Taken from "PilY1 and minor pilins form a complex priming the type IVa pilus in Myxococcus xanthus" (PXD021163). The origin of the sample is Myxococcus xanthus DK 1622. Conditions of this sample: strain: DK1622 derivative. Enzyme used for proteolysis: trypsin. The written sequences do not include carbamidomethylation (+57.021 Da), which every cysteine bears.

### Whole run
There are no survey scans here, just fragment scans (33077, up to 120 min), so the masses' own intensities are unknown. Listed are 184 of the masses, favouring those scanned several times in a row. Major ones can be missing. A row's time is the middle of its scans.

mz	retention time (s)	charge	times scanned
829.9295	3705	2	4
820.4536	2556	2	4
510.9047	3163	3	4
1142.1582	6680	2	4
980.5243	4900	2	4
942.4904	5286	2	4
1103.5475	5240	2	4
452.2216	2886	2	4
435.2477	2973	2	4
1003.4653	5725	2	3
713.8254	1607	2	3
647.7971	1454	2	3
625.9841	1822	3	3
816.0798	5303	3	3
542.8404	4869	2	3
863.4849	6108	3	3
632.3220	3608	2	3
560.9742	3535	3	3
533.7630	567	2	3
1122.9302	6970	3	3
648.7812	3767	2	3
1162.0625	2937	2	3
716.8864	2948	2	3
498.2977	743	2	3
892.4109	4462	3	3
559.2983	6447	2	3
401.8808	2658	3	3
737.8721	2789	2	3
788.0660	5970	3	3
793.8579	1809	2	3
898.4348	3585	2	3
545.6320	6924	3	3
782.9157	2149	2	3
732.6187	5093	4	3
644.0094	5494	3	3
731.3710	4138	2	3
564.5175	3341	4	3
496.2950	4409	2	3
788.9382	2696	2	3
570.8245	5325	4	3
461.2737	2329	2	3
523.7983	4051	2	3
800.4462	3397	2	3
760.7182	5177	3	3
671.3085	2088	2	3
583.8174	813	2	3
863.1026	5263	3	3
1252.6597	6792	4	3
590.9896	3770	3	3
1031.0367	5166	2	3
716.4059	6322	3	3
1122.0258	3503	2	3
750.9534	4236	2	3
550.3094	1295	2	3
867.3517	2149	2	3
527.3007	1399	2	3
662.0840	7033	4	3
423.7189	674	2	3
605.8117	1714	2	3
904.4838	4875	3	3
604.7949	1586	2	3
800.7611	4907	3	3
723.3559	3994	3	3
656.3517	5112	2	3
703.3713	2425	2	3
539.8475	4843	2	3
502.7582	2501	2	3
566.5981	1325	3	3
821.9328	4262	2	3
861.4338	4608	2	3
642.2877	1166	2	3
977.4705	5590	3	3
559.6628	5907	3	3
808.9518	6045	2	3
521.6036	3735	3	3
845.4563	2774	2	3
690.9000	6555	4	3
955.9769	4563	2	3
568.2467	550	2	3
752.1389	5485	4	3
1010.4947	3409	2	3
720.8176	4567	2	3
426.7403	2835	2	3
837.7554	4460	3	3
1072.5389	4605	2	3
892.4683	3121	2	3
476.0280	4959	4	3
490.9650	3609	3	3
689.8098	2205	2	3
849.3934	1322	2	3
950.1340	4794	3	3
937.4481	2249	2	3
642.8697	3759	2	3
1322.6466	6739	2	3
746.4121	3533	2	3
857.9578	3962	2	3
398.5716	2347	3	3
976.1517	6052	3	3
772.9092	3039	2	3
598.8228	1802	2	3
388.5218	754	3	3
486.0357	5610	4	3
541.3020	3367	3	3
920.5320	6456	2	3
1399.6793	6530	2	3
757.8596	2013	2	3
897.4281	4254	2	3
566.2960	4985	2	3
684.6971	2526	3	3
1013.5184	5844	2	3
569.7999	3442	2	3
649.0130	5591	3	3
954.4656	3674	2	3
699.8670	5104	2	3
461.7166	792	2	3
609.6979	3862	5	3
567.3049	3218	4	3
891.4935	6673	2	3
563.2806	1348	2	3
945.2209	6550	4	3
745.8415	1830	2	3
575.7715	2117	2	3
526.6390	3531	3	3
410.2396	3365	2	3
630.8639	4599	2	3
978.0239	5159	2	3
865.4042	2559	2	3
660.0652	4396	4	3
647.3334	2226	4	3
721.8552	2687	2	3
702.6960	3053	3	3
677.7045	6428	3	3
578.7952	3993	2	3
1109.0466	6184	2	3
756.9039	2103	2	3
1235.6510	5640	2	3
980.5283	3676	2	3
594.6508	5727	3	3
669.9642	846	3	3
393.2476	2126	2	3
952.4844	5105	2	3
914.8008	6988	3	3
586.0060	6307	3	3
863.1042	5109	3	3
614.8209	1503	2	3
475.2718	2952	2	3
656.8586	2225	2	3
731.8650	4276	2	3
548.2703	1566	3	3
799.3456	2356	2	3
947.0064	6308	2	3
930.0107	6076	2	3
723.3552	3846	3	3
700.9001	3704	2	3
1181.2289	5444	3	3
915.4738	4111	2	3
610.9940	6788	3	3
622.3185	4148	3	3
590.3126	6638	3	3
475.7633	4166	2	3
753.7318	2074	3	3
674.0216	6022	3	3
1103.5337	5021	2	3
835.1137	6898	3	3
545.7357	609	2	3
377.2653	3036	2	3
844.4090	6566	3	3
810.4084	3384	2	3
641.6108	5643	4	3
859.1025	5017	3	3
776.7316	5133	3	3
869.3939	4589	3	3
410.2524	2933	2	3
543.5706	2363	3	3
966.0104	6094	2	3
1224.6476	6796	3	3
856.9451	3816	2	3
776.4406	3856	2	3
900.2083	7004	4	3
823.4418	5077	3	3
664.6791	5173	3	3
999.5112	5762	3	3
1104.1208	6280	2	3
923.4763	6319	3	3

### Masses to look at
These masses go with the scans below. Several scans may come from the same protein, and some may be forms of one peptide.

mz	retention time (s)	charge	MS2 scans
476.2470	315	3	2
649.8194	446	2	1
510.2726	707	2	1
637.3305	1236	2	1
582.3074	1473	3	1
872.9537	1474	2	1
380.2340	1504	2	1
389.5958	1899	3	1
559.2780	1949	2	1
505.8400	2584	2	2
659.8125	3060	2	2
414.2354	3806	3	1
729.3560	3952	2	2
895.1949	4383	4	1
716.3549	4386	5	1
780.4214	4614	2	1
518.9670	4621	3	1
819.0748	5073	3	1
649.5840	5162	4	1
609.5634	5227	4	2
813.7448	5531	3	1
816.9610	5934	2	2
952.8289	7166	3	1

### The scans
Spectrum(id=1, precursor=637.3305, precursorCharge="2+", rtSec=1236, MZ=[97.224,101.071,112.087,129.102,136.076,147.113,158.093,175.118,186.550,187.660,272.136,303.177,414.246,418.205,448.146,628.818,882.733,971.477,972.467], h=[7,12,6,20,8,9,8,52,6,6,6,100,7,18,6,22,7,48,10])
ID: RDGIVESVDAGR, 90%
Fragment assignments:
y3 303.177
y1 175.118
b9 971.477
parent-NH3²⁺ 628.818
y4 418.205
y1-NH3 158.093
b2 272.136
immonium R-NH3 112.087

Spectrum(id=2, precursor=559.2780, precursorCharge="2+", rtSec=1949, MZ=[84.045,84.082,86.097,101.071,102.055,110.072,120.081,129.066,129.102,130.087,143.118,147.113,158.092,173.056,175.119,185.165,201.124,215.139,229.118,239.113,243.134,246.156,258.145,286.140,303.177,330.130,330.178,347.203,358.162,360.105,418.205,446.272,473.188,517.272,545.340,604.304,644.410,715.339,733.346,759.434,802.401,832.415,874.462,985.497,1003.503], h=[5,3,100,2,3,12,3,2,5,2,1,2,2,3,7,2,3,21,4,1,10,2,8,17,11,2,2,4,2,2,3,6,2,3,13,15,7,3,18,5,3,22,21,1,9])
Against scan 1, this peptide measures about 156.11 Da lighter. Recurring here: that scan's y1, y3 and y4.
ID: DGIVESVDAGR, 99%
Fragment assignments:
immonium L/I 86.097
y8 832.415
y7 733.346
b3 286.140
y6 604.304
y3 303.177
a3 258.145
y1 175.119
immonium E-H2O 84.045
int(VE) 229.118
y4 418.205
y5 517.272
b2 173.056
y7-H2O 715.339
immonium E 102.055
int(VE-CO) 201.124
int(AG) 129.066
int(AG-CO) 101.071
y1-NH3 158.092
y10-NH3 985.497
Another precursor seems to contribute: IEDDVVVTAR/2 at m/z 558.80, with b2 243.134, y2 246.156, y3 347.203, b3 358.162, y4 446.272, b4 473.188, y5 545.340, y6 644.410, y7 759.434, y8 874.462, y9 1003.503

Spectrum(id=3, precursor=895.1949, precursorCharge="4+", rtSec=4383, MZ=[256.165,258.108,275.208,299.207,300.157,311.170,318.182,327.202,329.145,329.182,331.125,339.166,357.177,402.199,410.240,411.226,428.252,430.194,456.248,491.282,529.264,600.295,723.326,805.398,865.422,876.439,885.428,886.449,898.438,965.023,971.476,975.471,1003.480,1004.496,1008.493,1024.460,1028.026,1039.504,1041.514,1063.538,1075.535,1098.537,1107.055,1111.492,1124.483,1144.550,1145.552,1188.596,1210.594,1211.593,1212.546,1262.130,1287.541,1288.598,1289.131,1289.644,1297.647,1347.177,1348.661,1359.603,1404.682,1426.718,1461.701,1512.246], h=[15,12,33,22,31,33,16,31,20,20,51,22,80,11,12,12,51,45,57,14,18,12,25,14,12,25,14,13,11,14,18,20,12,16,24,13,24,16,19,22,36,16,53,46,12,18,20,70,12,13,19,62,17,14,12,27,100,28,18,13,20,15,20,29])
ID: VEAGVVTNDVAFYSALEEEKHTIAQANAETDKK, 99%
Fragment assignments:
y23²⁺ 1297.647
b4 357.177
y21²⁺ 1188.596
y22²⁺ 1262.130
b5 456.248
y20²⁺ 1107.055
int(TND) 331.125
a5 428.252
int(VTND) 430.194
y10 1075.535
y2 275.208
int(AGVV) 327.202
b3 300.157
y27²⁺ 1512.246
y24²⁺ 1347.177
y12 1289.644
y8 876.439
y18²⁺ 1028.026
y27³⁺ 1008.493
b4-H2O 339.166
y19²⁺ 1063.538
a4 329.182
y26²⁺ 1461.701
int(NDV) 329.145
y25²⁺ 1404.682
y28³⁺ 1041.514
b32³⁺ 1144.550
y10-H2O²⁺ 529.264
y17²⁺ 971.476
b13-NH3 1348.661
y20-NH3²⁺ 1098.537
int(VAF) 318.182
y9 1004.496
y13 1426.718
int(GVV) 256.165
y4 491.282
y7 805.398
b9 885.428
y23³⁺ 865.422
y23-NH3²⁺ 1289.131
int(EAG) 258.108
y24³⁺ 898.438

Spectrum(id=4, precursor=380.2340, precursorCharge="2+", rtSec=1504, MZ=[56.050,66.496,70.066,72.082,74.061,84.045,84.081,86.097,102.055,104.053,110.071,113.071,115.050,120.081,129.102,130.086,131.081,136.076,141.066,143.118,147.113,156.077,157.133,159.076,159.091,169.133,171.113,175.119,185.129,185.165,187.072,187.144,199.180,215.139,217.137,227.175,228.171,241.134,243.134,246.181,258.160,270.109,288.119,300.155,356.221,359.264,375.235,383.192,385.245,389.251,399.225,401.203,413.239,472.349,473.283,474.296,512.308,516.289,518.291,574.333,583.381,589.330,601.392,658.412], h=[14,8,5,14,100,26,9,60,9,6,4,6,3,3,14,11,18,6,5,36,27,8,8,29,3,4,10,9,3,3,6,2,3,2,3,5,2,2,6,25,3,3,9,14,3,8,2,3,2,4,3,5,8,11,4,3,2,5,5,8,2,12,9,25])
ID: TGELIVK, 99%
Fragment assignments:
a1 74.061
immonium L/I 86.097
b2 159.076
y1 147.113
immonium E-H2O 84.045
y2 246.181
y6 658.412
a2 131.081
int(GEL) 300.155
y1-H2O 129.102
immonium V 72.082
y1-NH3 130.086
y4 472.349
y5 601.392
immonium E 102.055
b3 288.119
immonium K-NH3 84.081
y3 359.264
int(GELI) 413.239
int(EL) 243.134
int(GE) 187.072
b4 401.203
b2-H2O 141.066
int(LI) 227.175
int(LI-CO) 199.180
b3-H2O 270.109
b4-H2O 383.192
int(EL-CO) 215.139
y5-H2O 583.381
y2-H2O 228.171

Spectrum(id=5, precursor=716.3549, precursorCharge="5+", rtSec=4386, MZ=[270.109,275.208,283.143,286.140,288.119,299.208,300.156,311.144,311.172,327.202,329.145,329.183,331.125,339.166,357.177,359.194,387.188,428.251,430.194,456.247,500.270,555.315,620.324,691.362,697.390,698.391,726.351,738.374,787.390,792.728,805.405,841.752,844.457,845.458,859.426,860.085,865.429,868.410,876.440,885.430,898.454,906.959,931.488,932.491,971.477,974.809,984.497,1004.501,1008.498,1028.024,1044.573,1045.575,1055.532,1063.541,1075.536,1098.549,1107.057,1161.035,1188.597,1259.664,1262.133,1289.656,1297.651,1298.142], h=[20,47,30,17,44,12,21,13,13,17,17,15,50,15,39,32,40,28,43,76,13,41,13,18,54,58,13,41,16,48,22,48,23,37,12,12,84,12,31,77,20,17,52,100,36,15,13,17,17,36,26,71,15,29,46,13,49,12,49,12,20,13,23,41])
Same neutral mass as scan 3, in a different charge state and at about the same time. Shared peaks include that scan's y19²⁺, y20²⁺, y21²⁺, y22²⁺, y23²⁺, y23³⁺, y24³⁺ and y27³⁺.
ID: VEAGVVTNDVAFYSALEEEKHTIAQANAETDKK, 90%
Fragment assignments:
y23³⁺ 865.429
b9 885.430
b5 456.247
int(TND) 331.125
y21²⁺ 1188.597
y20²⁺ 1107.057
y22³⁺ 841.752
y21³⁺ 792.728
y2 275.208
y10 1075.536
int(VTND) 430.194
y23²⁺ 13C 1298.142
y20³⁺ 738.374
b6 555.315
b4 357.177
y18²⁺ 1028.024
y17²⁺ 971.477
y8 876.440
y19²⁺ 1063.541
a5 428.251
y23²⁺ 1297.651
y7 805.405
b3 300.156
y22²⁺ 1262.133
y24³⁺ 898.454
y6 691.362
int(DVA) 286.140
int(AGVV) 327.202
y16²⁺ 906.959
y27³⁺ 1008.498
int(NDV) 329.145
y9 1004.501
y7-H2O 787.390
y26³⁺ 974.809
b11 1055.532
b4-H2O 339.166
a4 329.183
b10 984.497
y5 620.324
y20-NH3²⁺ 1098.549
b9-NH3 868.410
Another precursor seems to contribute: ATDVLSFPAGDLPK/2 at m/z 715.88, with b3 288.119, b4 387.188, b5 500.270, y7 697.390, y8 844.457, y9 931.488, y10 1044.573

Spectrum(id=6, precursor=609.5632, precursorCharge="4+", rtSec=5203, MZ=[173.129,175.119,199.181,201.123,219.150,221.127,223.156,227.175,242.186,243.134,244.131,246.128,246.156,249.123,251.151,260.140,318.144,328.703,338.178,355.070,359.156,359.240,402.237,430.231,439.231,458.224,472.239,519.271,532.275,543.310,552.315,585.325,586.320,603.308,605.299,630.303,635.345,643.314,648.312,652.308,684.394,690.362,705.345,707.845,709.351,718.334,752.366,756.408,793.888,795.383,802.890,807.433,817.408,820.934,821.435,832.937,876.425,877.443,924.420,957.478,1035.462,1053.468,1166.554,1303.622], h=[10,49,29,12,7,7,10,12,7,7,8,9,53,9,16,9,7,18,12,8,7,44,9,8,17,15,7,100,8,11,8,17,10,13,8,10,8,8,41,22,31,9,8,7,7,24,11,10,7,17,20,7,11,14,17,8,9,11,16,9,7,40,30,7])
ID: ILKDDVFTSIHIEEFECIAR, 99%
Fragment assignments:
y4 519.271
y2 246.156
y1 175.119
y3 359.240
y5 648.312
y8 1053.468
b6 684.394
y9 1166.554
a2 199.181
y10²⁺ 652.308
y13²⁺ 802.890
b5 585.325
y6 795.383
b14²⁺ 13C 821.435
int(TSIH) 439.231
int(IH) 251.151
y7 924.420
int(KDDV) 458.224
b14²⁺ 820.934
int(SI) 201.123
b2 227.175
y12²⁺ 752.366
int(IH-CO) 223.156
int(SI-CO) 173.129
b13²⁺ 756.408
y5-H2O 630.303
y14²⁺ 876.425
y4²⁺ 260.140
int(FT) 249.123
parent-NH3⁴⁺ 605.299
int(KD) 244.131
b11²⁺ 635.345
int(IE) 243.134
int(LKDD) 472.239
y10 1303.622
int(KDD) 359.156
int(FT-CO) 221.127
y8-H2O 1035.462
int(LK) 242.186
y13-H2O²⁺ 793.888

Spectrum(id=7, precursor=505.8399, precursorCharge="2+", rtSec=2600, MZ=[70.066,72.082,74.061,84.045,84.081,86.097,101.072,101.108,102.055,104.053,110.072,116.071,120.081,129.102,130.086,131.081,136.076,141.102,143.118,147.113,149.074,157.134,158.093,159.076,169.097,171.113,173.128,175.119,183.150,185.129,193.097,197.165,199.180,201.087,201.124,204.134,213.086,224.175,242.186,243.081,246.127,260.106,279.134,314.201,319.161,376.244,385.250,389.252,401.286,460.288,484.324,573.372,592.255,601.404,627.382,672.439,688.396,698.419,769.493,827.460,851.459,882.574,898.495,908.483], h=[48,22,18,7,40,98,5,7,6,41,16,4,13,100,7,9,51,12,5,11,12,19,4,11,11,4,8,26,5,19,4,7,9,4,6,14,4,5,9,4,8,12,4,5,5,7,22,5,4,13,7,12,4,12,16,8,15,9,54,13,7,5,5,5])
ID: KLPATVLIR, 99%
Fragment assignments:
immonium L/I 86.097
y7 769.493
immonium P 70.066
immonium K-NH3 84.081
y1 175.119
immonium V 72.082
y7²⁺ 385.250
immonium T 74.061
y5 601.404
b2 242.186
y6 672.439
y7-H2O²⁺ 376.244
a1 101.108
b2-H2O 224.175
y8 882.574
y3 401.286
y1-NH3 158.093
Another precursor seems to contribute: LAEAPEIIR/2 at m/z 506.30, with b2 185.129, y5 627.382, y6 698.419, y7 827.460, y8 898.495

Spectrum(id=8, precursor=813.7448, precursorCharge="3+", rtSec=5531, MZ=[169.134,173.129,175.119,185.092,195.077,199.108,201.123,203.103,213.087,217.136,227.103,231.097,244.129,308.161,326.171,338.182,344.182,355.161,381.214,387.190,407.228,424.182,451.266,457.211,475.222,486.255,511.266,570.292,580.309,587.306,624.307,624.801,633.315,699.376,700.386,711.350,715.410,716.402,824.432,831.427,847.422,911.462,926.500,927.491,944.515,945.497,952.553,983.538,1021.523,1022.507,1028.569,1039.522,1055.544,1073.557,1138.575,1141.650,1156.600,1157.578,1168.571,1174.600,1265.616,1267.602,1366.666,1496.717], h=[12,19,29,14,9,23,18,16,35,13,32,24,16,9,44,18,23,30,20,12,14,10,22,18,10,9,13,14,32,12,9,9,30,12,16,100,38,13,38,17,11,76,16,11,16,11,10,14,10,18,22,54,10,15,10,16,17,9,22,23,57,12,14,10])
ID: ETLMLDKLETPEQSIMEIYR, 98%
Fragment assignments:
y5 711.350
y7 911.462
y10 1265.616
y8 1039.522
b3-H2O 326.171
y6 824.432
b2-H2O 213.087
int(PE) 227.103
y4 580.309
y10²⁺ 633.315
int(PEQ) 355.161
y1 175.119
b2 231.097
b3 344.182
b10 1174.600
int(TP) 199.108
y3 451.266
y9 1168.571
int(SI-CO) 173.129
b4-H2O 457.211
y2 338.182
int(SI) 201.123
b10-H2O 1156.600
b7 831.427
b8-H2O 926.500
b8 944.515
int(DK) 244.129
a2 203.103
b9 1073.557
b5-H2O 570.292
y11 1366.666
b8-NH3 927.491
b4 475.222
y8-H2O 1021.523
b9-H2O 1055.544
y10-H2O²⁺ 624.307
b10-NH3 1157.578
int(DKLE) 486.255
y10-NH3²⁺ 624.801

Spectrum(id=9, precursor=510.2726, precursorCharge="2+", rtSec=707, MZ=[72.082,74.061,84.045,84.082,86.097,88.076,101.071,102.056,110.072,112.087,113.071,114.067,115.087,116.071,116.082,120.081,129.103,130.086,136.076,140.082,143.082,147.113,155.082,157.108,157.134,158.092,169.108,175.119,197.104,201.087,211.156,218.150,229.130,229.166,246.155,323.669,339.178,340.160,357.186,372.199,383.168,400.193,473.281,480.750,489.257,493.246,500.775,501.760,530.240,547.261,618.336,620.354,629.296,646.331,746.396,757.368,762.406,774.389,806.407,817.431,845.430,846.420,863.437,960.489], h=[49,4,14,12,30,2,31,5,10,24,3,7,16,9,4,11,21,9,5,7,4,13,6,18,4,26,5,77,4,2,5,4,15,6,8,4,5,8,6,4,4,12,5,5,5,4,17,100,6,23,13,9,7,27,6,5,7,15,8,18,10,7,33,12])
ID: RGGEFVQAR, 99%
Fragment assignments:
parent-NH3²⁺ 501.760
y1 175.119
immonium V 72.082
y8 863.437
immonium Q 101.071
b6 646.331
y1-NH3 158.092
immonium R-NH3 112.087
b5 547.261
y1-H2O 157.108
a8 817.431
b7 774.389
y2-NH3 229.130
immonium E-H2O 84.045
a6 618.336
b4 400.193
immonium F 120.081
b8 845.430
y5 620.354
y7 806.407
y2 246.155
b6-NH3 629.296
y8-NH3 846.420
b5-NH3 530.240
a7 746.396
y3-NH3 357.186
b7-NH3 757.368
y4 473.281
immonium E 102.056
b4-NH3 383.168
b6²⁺ 323.669
b2-NH3 197.104
a4 372.199

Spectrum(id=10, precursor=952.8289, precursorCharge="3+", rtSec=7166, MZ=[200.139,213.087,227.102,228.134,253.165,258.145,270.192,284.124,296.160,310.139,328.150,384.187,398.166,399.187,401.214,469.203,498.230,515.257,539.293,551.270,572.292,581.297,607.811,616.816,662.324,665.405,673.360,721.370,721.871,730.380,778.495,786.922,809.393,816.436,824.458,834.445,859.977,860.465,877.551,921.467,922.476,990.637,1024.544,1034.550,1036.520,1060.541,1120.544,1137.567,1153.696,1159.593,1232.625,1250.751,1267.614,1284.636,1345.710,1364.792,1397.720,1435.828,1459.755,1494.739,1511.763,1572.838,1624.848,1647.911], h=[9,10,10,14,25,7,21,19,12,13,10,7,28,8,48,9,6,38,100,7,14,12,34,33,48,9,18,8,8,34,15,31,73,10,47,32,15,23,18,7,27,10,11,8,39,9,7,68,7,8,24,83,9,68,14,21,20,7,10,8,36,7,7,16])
ID: LRPGDPPTPETAINLFTNLFFNPER, 99%
Fragment assignments:
b5 539.293
y6 809.393
y9 1137.567
y10 1284.636
y3 401.214
y5 662.324
y8 1036.520
y4 515.257
y12 1511.763
b12-H2O²⁺ 607.811
b14²⁺ 730.380
b12²⁺ 616.816
b8 834.445
b15²⁺ 786.922
y7 922.476
b2-NH3 253.165
b12 1232.625
b2 270.192
y11 1397.720
b13²⁺ 673.360
b13 1345.710
b11-H2O²⁺ 572.292
int(IN) 228.134
int(DPP) 310.139
b11²⁺ 581.297
int(PPT) 296.160
b19²⁺ 1024.544
int(PE) 227.102
int(TPE) 328.150
b14 1459.755
b8-H2O 816.436
int(DP) 213.087
int(IN-CO) 200.139
y10-NH3 1267.614
b10 1060.541
b14-NH3²⁺ 721.871
y20²⁺ 1159.593
int(PETA) 399.187
b14-H2O²⁺ 721.370
y12-NH3 1494.739
y3-NH3 384.187
y9-NH3 1120.544
y13 1624.848
b15 1572.838
y4-NH3 498.230

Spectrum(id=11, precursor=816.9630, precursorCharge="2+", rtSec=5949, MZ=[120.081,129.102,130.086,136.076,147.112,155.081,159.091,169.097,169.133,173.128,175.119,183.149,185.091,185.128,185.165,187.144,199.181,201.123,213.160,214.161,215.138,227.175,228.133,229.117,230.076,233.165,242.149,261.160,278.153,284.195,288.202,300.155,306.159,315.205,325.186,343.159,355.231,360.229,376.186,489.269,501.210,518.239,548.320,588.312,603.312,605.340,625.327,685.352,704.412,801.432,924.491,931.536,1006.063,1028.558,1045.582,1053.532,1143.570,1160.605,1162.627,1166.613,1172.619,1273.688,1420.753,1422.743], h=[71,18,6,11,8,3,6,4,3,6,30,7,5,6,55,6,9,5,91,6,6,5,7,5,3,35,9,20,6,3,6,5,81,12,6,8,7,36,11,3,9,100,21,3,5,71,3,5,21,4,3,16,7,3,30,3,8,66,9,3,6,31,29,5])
ID: VLFIDNLNVGPYLR, 99%
Fragment assignments:
b2 213.160
y5 605.340
immonium F 120.081
y10 1160.605
a2 185.165
b3 360.229
int(LF-CO) 233.165
y11 1273.688
y9 1045.582
y1 175.119
y12 1420.753
y6 704.412
y4 548.320
int(LF) 261.160
y8 931.536
immonium Y 136.076
int(FID) 376.186
int(IDN) 343.159
y10-NH3 1143.570
int(NL) 228.133
b2 13C 214.161
y2 288.202
b6-NH3 685.352
int(ID-CO) 201.123
int(ID) 229.117
y7-NH3 801.432
int(LFID) 489.269
int(DN) 230.076
y5-NH3 588.312
int(GP) 155.081

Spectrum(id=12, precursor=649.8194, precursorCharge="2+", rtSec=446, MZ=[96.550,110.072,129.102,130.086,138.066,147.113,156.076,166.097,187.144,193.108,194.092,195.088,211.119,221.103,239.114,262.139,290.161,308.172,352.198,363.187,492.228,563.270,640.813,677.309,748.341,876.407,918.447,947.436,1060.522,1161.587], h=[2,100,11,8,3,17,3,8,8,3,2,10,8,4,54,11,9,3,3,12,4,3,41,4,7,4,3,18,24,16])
ID: HTIAQANAETDK, 99%
Fragment assignments:
immonium H 110.072
b2 239.114
parent-H2O²⁺ 640.813
y10 1060.522
y9 947.436
y1 147.113
y11 1161.587
y3 363.187
y2 262.139
y1-H2O 129.102
a2 211.119
y1-NH3 130.086
y7 748.341
y8 876.407
y4 492.228
b2-H2O 221.103
y6 677.309
y5 563.270
b9-H2O 918.447
b3 352.198

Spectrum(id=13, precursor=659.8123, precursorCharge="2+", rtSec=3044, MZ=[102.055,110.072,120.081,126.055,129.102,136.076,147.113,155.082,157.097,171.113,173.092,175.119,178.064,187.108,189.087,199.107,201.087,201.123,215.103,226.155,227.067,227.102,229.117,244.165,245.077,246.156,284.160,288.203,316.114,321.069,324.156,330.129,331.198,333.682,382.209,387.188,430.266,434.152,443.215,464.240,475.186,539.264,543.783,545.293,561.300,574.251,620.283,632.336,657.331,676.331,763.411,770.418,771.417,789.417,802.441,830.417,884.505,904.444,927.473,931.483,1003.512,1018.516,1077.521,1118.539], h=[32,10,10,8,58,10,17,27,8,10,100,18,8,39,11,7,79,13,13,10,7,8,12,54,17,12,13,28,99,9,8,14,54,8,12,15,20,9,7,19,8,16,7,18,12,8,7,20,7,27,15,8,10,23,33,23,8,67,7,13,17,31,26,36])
ID: AEDVDLMDVSPK, 99%
Fragment assignments:
a2 173.092
b3 316.114
b2 201.087
y8 904.444
y1-H2O 129.102
y2 244.165
y3 331.198
int(VS) 187.108
y10 1118.539
immonium E 102.055
y6 676.331
y7 789.417
y4 430.266
y5 545.293
int(ED) 245.077
y9 1003.512
y1 147.113
int(DVD) 330.129
int(DL-CO) 201.123
int(VSP) 284.160
int(DV) 215.103
int(DL) 229.117
y2-H2O 226.155
int(DLMD) 475.186
int(DVDL) 443.215
int(ED-H2O) 227.067
Another precursor seems to contribute: TSLSEGLASADLR/2 at m/z 660.35, with y1 175.119, b2 189.087, y2 288.203, y5 561.300, y6 632.336, y8 802.441, y9 931.483, y10 1018.516

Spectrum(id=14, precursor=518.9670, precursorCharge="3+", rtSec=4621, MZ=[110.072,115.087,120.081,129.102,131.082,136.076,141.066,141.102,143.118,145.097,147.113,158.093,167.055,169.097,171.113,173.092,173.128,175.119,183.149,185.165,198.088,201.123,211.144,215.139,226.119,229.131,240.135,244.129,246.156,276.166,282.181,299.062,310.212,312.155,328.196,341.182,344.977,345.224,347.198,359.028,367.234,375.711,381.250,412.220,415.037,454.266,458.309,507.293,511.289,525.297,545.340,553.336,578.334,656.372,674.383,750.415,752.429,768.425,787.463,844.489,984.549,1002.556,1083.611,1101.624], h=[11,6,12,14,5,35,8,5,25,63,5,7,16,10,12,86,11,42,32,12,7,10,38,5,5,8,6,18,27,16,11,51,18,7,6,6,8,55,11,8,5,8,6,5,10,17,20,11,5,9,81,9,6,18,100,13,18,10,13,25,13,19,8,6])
ID: TAAPLVGTGIESIVAR, 99%
Fragment assignments:
y6 674.383
b2 173.092
y5 545.340
a2 145.097
y3 345.224
y1 175.119
int(PL) 211.144
int(PL-CO) 183.149
y2 246.156
int(GI-CO) 143.118
y8 844.489
y4 458.309
y10 1002.556
int(PLV) 310.212
b3 244.129
b5 454.266
y10-H2O 984.549
y7 787.463
b9-H2O 750.415
int(GI) 171.113
int(SI-CO) 173.128
int(APL) 282.181
int(SI) 201.123
b9 768.425
int(AP) 169.097
b6 553.336
y11-H2O 1083.611
y2-NH3 229.131
y1-NH3 158.093
y3-NH3 328.196
int(AAP) 240.135
int(APLV) 381.250
b4 341.182
y11 1101.624
int(AP-CO) 141.102
b3-H2O 226.119
int(PLVG) 367.234

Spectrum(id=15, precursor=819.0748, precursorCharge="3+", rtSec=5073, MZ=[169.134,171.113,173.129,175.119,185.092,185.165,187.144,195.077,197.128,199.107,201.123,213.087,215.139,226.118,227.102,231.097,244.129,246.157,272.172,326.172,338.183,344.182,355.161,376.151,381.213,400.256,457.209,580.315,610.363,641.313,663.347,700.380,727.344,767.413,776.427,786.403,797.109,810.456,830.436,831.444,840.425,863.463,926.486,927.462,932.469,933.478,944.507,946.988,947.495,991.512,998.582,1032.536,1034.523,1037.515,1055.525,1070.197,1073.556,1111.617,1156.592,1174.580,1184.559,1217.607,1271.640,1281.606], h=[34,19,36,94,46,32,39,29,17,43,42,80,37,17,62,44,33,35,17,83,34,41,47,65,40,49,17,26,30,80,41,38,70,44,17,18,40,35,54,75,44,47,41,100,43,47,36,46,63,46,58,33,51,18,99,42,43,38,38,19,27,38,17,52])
Against scan 8, this peptide measures about 15.99 Da heavier. Recurring here: scan 8's b3, b7, b8, b9, b10, y1, y2 and y4. Moved by the same mass: that scan's y5 to 727.344, y6 to 840.425, y7 to 927.462, y8 to 1055.525, y9 to 1184.559.
ID: ETLMLDKLETPEQSIM[Oxidation]EIYR, 99%
Fragment assignments:
y7 927.462
y8 1055.525
y1 175.119
b3-H2O 326.172
y10²⁺ 641.313
b2-H2O 213.087
b7 831.444
y5 727.344
int(PE) 227.102
y10 1281.606
int(PEQ) 355.161
y7-CH4SO 863.463
y6 840.425
b2 231.097
int(TP) 199.107
b9 1073.556
int(SI) 201.123
y5-CH4SO 663.347
b8-H2O 926.486
b3 344.182
int(TL-CO) 187.144
b10-H2O 1156.592
int(TL) 215.139
int(SI-CO) 173.129
b8 944.507
y2 338.183
int(DK) 244.129
y9 1184.559
y4 580.315
int(TP-CO) 171.113
b10 1174.580
y8-H2O 1037.515
int(TL-H2O) 197.128
b4-H2O 457.209
y6-CH4SO 776.427
b11 1271.640

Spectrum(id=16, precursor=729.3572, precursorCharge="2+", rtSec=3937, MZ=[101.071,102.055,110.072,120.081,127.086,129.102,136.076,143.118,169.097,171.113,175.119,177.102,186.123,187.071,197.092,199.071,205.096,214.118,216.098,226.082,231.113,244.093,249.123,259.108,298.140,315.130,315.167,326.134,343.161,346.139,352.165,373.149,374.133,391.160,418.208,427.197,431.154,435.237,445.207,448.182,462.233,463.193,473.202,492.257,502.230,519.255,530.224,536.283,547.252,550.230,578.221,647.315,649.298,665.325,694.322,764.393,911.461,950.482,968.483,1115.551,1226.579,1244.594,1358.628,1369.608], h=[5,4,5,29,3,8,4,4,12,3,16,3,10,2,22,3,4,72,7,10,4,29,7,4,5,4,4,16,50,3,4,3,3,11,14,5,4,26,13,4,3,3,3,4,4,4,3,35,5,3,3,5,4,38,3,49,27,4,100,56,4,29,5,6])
ID: VNEFGFVETPYR, 99%
Fragment assignments:
y8 968.483
b2 214.118
y9 1115.551
b3 343.161
y6 764.393
y5 665.325
y4 536.283
immonium F 120.081
y10 1244.594
int(NE) 244.093
y7 911.461
y3 435.237
b2-NH3 197.092
b3-NH3 326.134
y1 175.119
y3-NH3 418.208
int(NEF) 391.160
a2 186.123
int(NE-H2O) 226.082
int(NE-CO) 216.098
y11 1358.628
b5 547.252
y5-H2O 647.315
y10-H2O 1226.579
immonium E 102.055
a3 315.167
int(FGF) 352.165
int(NEFG) 448.182
immonium Y 136.076
int(FG) 205.096
y4-NH3 519.255
b5-NH3 530.224
b4-NH3 473.202
int(FG-CO) 177.102
int(NEF-H2O) 373.149
b6 694.322

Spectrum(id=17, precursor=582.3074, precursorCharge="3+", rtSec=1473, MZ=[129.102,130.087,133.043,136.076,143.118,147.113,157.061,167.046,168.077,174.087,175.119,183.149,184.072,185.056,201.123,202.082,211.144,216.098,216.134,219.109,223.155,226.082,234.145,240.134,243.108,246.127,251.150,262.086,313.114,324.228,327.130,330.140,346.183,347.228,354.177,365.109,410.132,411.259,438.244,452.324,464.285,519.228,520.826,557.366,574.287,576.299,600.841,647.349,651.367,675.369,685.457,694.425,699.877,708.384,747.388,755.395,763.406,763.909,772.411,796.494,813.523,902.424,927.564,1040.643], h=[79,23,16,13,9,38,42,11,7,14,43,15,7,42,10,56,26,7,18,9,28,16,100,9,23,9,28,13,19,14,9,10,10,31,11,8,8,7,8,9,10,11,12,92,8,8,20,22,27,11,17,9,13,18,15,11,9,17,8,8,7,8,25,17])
ID: SNQNTCLNQKPIISK, 99%
Fragment assignments:
y2 234.145
y5 557.366
y1-H2O 129.102
b2 202.082
b2-NH3 185.056
y1 147.113
y3 347.228
y11²⁺ 651.367
int(PI) 211.144
y8 927.564
y1-NH3 130.087
int(NQ) 243.108
y10²⁺ 600.841
b3-NH3 313.114
y12²⁺ 708.384
y2-H2O 216.134
y13-NH3²⁺ 763.909
y6 685.457
y9 1040.643
immonium C(cam) 133.043
int(PI-CO) 183.149
b13-H2O²⁺ 747.388
int(PII) 324.228
a2 174.087
y12-NH3²⁺ 699.877
int(TC) 262.086
y9²⁺ 520.826
b3 330.140
int(IS) 201.123
y8²⁺ 464.285
y13-H2O²⁺ 763.406
int(KPII) 452.324
parent-H2O³⁺ 576.299
y13²⁺ 772.411
y7-NH3 796.494
int(PIIS) 411.259
int(NT) 216.098
y7 813.523
b2-H2O 184.072

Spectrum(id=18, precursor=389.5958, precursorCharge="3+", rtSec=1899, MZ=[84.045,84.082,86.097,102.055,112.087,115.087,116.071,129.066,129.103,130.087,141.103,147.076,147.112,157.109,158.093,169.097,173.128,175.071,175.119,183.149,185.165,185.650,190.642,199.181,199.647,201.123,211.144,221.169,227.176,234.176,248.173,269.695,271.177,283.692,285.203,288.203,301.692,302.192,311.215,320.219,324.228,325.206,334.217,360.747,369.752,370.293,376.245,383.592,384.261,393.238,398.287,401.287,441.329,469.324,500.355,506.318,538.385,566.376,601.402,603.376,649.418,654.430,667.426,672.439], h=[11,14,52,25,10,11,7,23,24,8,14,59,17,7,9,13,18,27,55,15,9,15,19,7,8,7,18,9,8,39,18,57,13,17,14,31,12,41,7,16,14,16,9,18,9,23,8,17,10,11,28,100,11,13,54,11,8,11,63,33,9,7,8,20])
Compared with scan 7, this peptide measures about 156.10 Da heavier. The peaks in common include scan 7's y1, y3, y5 and y6. Moved by the same mass: scan 7's b2 to 398.287 (b3 here).
ID: RKLPATVLIR, 99%
Fragment assignments:
y3 401.287
y5 601.402
y1 175.119
y4 500.355
immonium L/I 86.097
y2 288.203
b3 398.287
a3 370.293
y6 672.439
b3-H2O²⁺ 190.642
b4²⁺ 248.173
int(TV-CO) 173.128
int(LP) 211.144
parent-H2O³⁺ 383.592
b5²⁺ 283.692
int(LP-CO) 183.149
immonium K-NH3 84.082
int(PA-CO) 141.103
b2 285.203
int(PA) 169.097
y2-NH3 271.177
b5 566.376
immonium R-NH3 112.087
y3-NH3 384.261
y1-NH3 158.093
b6²⁺ 334.217
b6-H2O 649.418
a5 538.385
b3²⁺ 199.647
int(LI) 227.176
y7-H2O²⁺ 376.245
b6 667.426
int(LI-CO) 199.181
int(TV) 201.123
y6-H2O 654.430
y1-H2O 157.109

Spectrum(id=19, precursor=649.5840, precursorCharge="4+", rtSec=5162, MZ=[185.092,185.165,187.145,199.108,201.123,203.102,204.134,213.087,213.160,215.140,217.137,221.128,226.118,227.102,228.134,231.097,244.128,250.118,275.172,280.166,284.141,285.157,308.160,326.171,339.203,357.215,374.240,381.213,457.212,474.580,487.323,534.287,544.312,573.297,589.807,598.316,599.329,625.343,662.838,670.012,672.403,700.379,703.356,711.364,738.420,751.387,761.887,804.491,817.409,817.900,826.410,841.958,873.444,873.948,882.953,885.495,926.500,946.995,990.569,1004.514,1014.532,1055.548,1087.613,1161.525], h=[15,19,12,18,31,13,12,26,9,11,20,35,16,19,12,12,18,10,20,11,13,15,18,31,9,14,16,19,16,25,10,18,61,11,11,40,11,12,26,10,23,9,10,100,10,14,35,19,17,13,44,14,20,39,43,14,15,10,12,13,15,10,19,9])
ID: ETLMLDKLETPEQSIMEIYRR, 99%
Fragment assignments:
y11²⁺ 711.364
y13²⁺ 826.410
y14²⁺ 882.953
y9²⁺ 598.316
y14-H2O²⁺ 873.948
y12²⁺ 761.887
b3-H2O 326.171
b2-H2O 213.087
y10²⁺ 662.838
y11³⁺ 474.580
int(PE) 227.102
y8²⁺ 534.287
int(DK) 244.128
int(TP) 199.108
y13-H2O²⁺ 817.409
b4-H2O 457.212
b8-H2O 926.500
y18³⁺ 751.387
int(LDK) 357.215
y13-NH3²⁺ 817.900
y16²⁺ 1004.514
a2 203.102
int(TL-CO) 187.145
b2 231.097
int(TL) 215.140
y9-NH3²⁺ 589.807
y15²⁺ 946.995
b9-H2O 1055.548
y16³⁺ 670.012
Another precursor seems to contribute: TVGM[Oxidation]VHEYDLLNALVAGK/3 at m/z 649.34, with b2 201.123, y2 204.134, y3 275.172, y4 374.240, y5 487.323, y7 672.403, b10 1161.525

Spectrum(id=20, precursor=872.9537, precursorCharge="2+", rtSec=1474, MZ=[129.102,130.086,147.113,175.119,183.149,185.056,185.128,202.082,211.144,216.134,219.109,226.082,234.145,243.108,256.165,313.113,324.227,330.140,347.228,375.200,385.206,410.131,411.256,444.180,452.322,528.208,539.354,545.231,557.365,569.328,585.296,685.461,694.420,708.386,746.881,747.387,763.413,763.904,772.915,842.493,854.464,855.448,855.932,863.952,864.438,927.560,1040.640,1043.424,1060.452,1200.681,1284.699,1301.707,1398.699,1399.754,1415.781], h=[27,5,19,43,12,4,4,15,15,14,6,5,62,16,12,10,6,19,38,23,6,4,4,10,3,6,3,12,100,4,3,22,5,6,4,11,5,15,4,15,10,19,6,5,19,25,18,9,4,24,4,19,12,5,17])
The same neutral mass as scan 17, at another charge and at about the same time. Recurring here: scan 17's y1, y2, y3, y5, y6, y8, y9 and y12²⁺.
ID: SNQNTCLNQKPIISK, 99%
Fragment assignments:
y5 557.365
y2 234.145
y3 347.228
y1-H2O 129.102
y8 927.560
y10 1200.681
y6 685.461
parent-NH3²⁺ 864.438
b3 330.140
y1 147.113
y9 1040.640
int(NQ) 243.108
b2 202.082
y13-NH3²⁺ 763.904
int(PI) 211.144
y2-H2O 216.134
int(PI-CO) 183.149
b5 545.231
b3-NH3 313.113
b4 444.180
b9-NH3 1043.424
b5-NH3 528.208
int(PII) 324.227
y12²⁺ 708.386
y1-NH3 130.086
parent-H2O²⁺ 863.952
y13-H2O²⁺ 763.413
y11-NH3 1284.699
b9 1060.452
b2-NH3 185.056
int(PIIS) 411.256
y5-H2O 539.354
int(KPII) 452.322

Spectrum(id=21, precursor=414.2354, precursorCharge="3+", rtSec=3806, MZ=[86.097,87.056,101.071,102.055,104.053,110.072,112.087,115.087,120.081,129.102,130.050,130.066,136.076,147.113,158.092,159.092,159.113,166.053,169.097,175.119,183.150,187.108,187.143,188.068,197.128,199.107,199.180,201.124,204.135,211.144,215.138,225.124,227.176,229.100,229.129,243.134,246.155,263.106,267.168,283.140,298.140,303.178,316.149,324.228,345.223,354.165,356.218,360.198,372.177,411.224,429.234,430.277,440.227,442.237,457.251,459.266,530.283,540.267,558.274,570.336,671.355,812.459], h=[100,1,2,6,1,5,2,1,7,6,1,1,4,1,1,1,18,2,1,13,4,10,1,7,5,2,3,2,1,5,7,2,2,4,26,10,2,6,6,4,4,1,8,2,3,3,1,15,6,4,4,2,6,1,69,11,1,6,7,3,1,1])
ID: SVELELLPGQR, 99%
Fragment assignments:
immonium L/I 86.097
y4 457.251
y4²⁺ 229.129
a2 159.113
y3 360.198
y1 175.119
int(EL) 243.134
b2 187.108
b3 316.149
int(EL-CO) 215.138
b5 558.274
y4-NH3 440.227
int(ELE) 372.177
immonium E 102.055
b5-H2O 540.267
int(LP) 211.144
b4 429.234
int(LP-CO) 183.150
b4-H2O 411.224
int(PGQ) 283.140
b3-H2O 298.140
int(LL-CO) 199.180
int(ELE-H2O) 354.165
y5 570.336
int(EL-H2O) 225.124
int(LL) 227.176
immonium R-NH3 112.087
immonium Q 101.071
int(LLP) 324.228
y1-NH3 158.092
a5 530.283
int(LEL) 356.218
b6 671.355
y7 812.459
b2-H2O 169.097
y2 303.178

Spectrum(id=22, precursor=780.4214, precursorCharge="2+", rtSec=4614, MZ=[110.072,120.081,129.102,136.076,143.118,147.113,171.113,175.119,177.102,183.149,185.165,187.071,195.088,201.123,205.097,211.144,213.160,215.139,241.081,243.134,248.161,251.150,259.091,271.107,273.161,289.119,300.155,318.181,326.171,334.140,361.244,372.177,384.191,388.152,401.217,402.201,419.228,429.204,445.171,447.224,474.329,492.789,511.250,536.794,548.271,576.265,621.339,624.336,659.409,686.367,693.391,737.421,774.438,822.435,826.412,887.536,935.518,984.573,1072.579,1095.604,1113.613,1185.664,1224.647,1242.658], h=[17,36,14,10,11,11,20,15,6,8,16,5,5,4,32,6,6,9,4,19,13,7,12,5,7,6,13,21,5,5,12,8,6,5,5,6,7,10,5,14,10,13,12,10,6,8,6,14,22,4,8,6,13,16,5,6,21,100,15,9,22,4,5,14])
ID: FGLEEPLDGQILTK, 99%
Fragment assignments:
y9 984.573
immonium F 120.081
b2 205.097
y10 1113.613
y6 659.409
b3 318.181
int(GL) 171.113
int(LE) 243.134
y1-H2O 129.102
int(PLDGQI) 624.336
b4 447.224
y11 1242.658
y7 774.438
int(GLE) 300.155
y9²⁺ 492.789
y2 248.161
int(EE) 259.091
int(PLDGQ) 511.250
y3 361.244
int(GL-CO) 143.118
y1 147.113
y4 474.329
y10-H2O 1095.604
int(LT) 215.139
int(LEE) 372.177
b5 576.265
int(PL-CO) 183.149
a4 419.228
int(PL) 211.144
a5 548.271
a2 177.102
y11-H2O 1224.647
int(PLD) 326.171
int(EE-H2O) 241.081

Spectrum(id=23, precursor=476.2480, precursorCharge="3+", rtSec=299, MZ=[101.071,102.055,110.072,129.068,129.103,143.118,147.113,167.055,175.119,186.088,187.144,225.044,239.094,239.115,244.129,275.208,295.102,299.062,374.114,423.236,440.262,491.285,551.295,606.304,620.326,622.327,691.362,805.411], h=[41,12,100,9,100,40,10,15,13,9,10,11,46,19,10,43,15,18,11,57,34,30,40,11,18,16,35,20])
Compared with scan 12, this peptide measures about 128.10 Da heavier. Shared peaks include that scan's b2 and y1. Moved by the same mass: that scan's y3 to 491.285 (y4 here), y4 to 620.326 (y5 here), y5 to 691.362 (y6 here), y6 to 805.411 (y7 here).
ID: HTIAQANAETDKK, 99%
Fragment assignments:
immonium H 110.072
y1-H2O 129.103
b4 423.236
y2 275.208
immonium Q 101.071
b5 551.295
y6 691.362
y4 491.285
y7 805.411
b2 239.115
y5 620.326
b6 622.327
immonium E 102.055
int(DK) 244.129
y1 147.113
int(AN) 186.088

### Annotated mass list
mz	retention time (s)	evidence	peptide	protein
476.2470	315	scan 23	HTIAQANAETDKK	rpoB
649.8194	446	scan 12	HTIAQANAETDK	rpoB
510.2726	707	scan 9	RGGEFVQAR	rpoB
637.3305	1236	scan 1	RDGIVESVDAGR	rpoB
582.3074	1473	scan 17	SNQNTCLNQKPIISK	rpoB
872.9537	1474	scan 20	SNQNTCLNQKPIISK	rpoB
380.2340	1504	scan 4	TGELIVK	rpoB
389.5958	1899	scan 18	RKLPATVLIR	rpoB
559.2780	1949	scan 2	DGIVESVDAGR	rpoB
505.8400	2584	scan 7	KLPATVLIR	rpoB
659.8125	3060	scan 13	AEDVDLMDVSPK	rpoB
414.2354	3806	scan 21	SVELELLPGQR	rpoB
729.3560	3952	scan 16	VNEFGFVETPYR	rpoB
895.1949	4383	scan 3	VEAGVVTNDVAFYSALEEEKHTIAQANAETDKK	rpoB
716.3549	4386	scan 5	VEAGVVTNDVAFYSALEEEKHTIAQANAETDKK	rpoB
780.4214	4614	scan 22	FGLEEPLDGQILTK	rpoB
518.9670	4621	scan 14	TAAPLVGTGIESIVAR	rpoB
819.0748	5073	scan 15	ETLMLDKLETPEQSIM[Oxidation]EIYR	rpoB
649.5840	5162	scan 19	ETLMLDKLETPEQSIMEIYRR	rpoB
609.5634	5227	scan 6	ILKDDVFTSIHIEEFECIAR	rpoB
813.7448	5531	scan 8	ETLMLDKLETPEQSIMEIYR	rpoB
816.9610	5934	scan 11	VLFIDNLNVGPYLR	rpoB
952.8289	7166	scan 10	LRPGDPPTPETAINLFTNLFFNPER	rpoB

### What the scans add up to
- Scans 1, 2, 3, 4, 5, 6, 7, 8, 9, 10, 11, 12, 13, 14, 15, 16, 17, 18, 19, 20, 21, 22 and 23: 20 peptides of DNA-directed RNA polymerase subunit beta (rpoB, Q1D7U3). These scans cover residues 208-217, 261-271, 280-286, 357-416, 431-444, 603-614, 616-648, 660-680, 717-732, 742-753, 782-796 and 845-864 of its 1408 residues.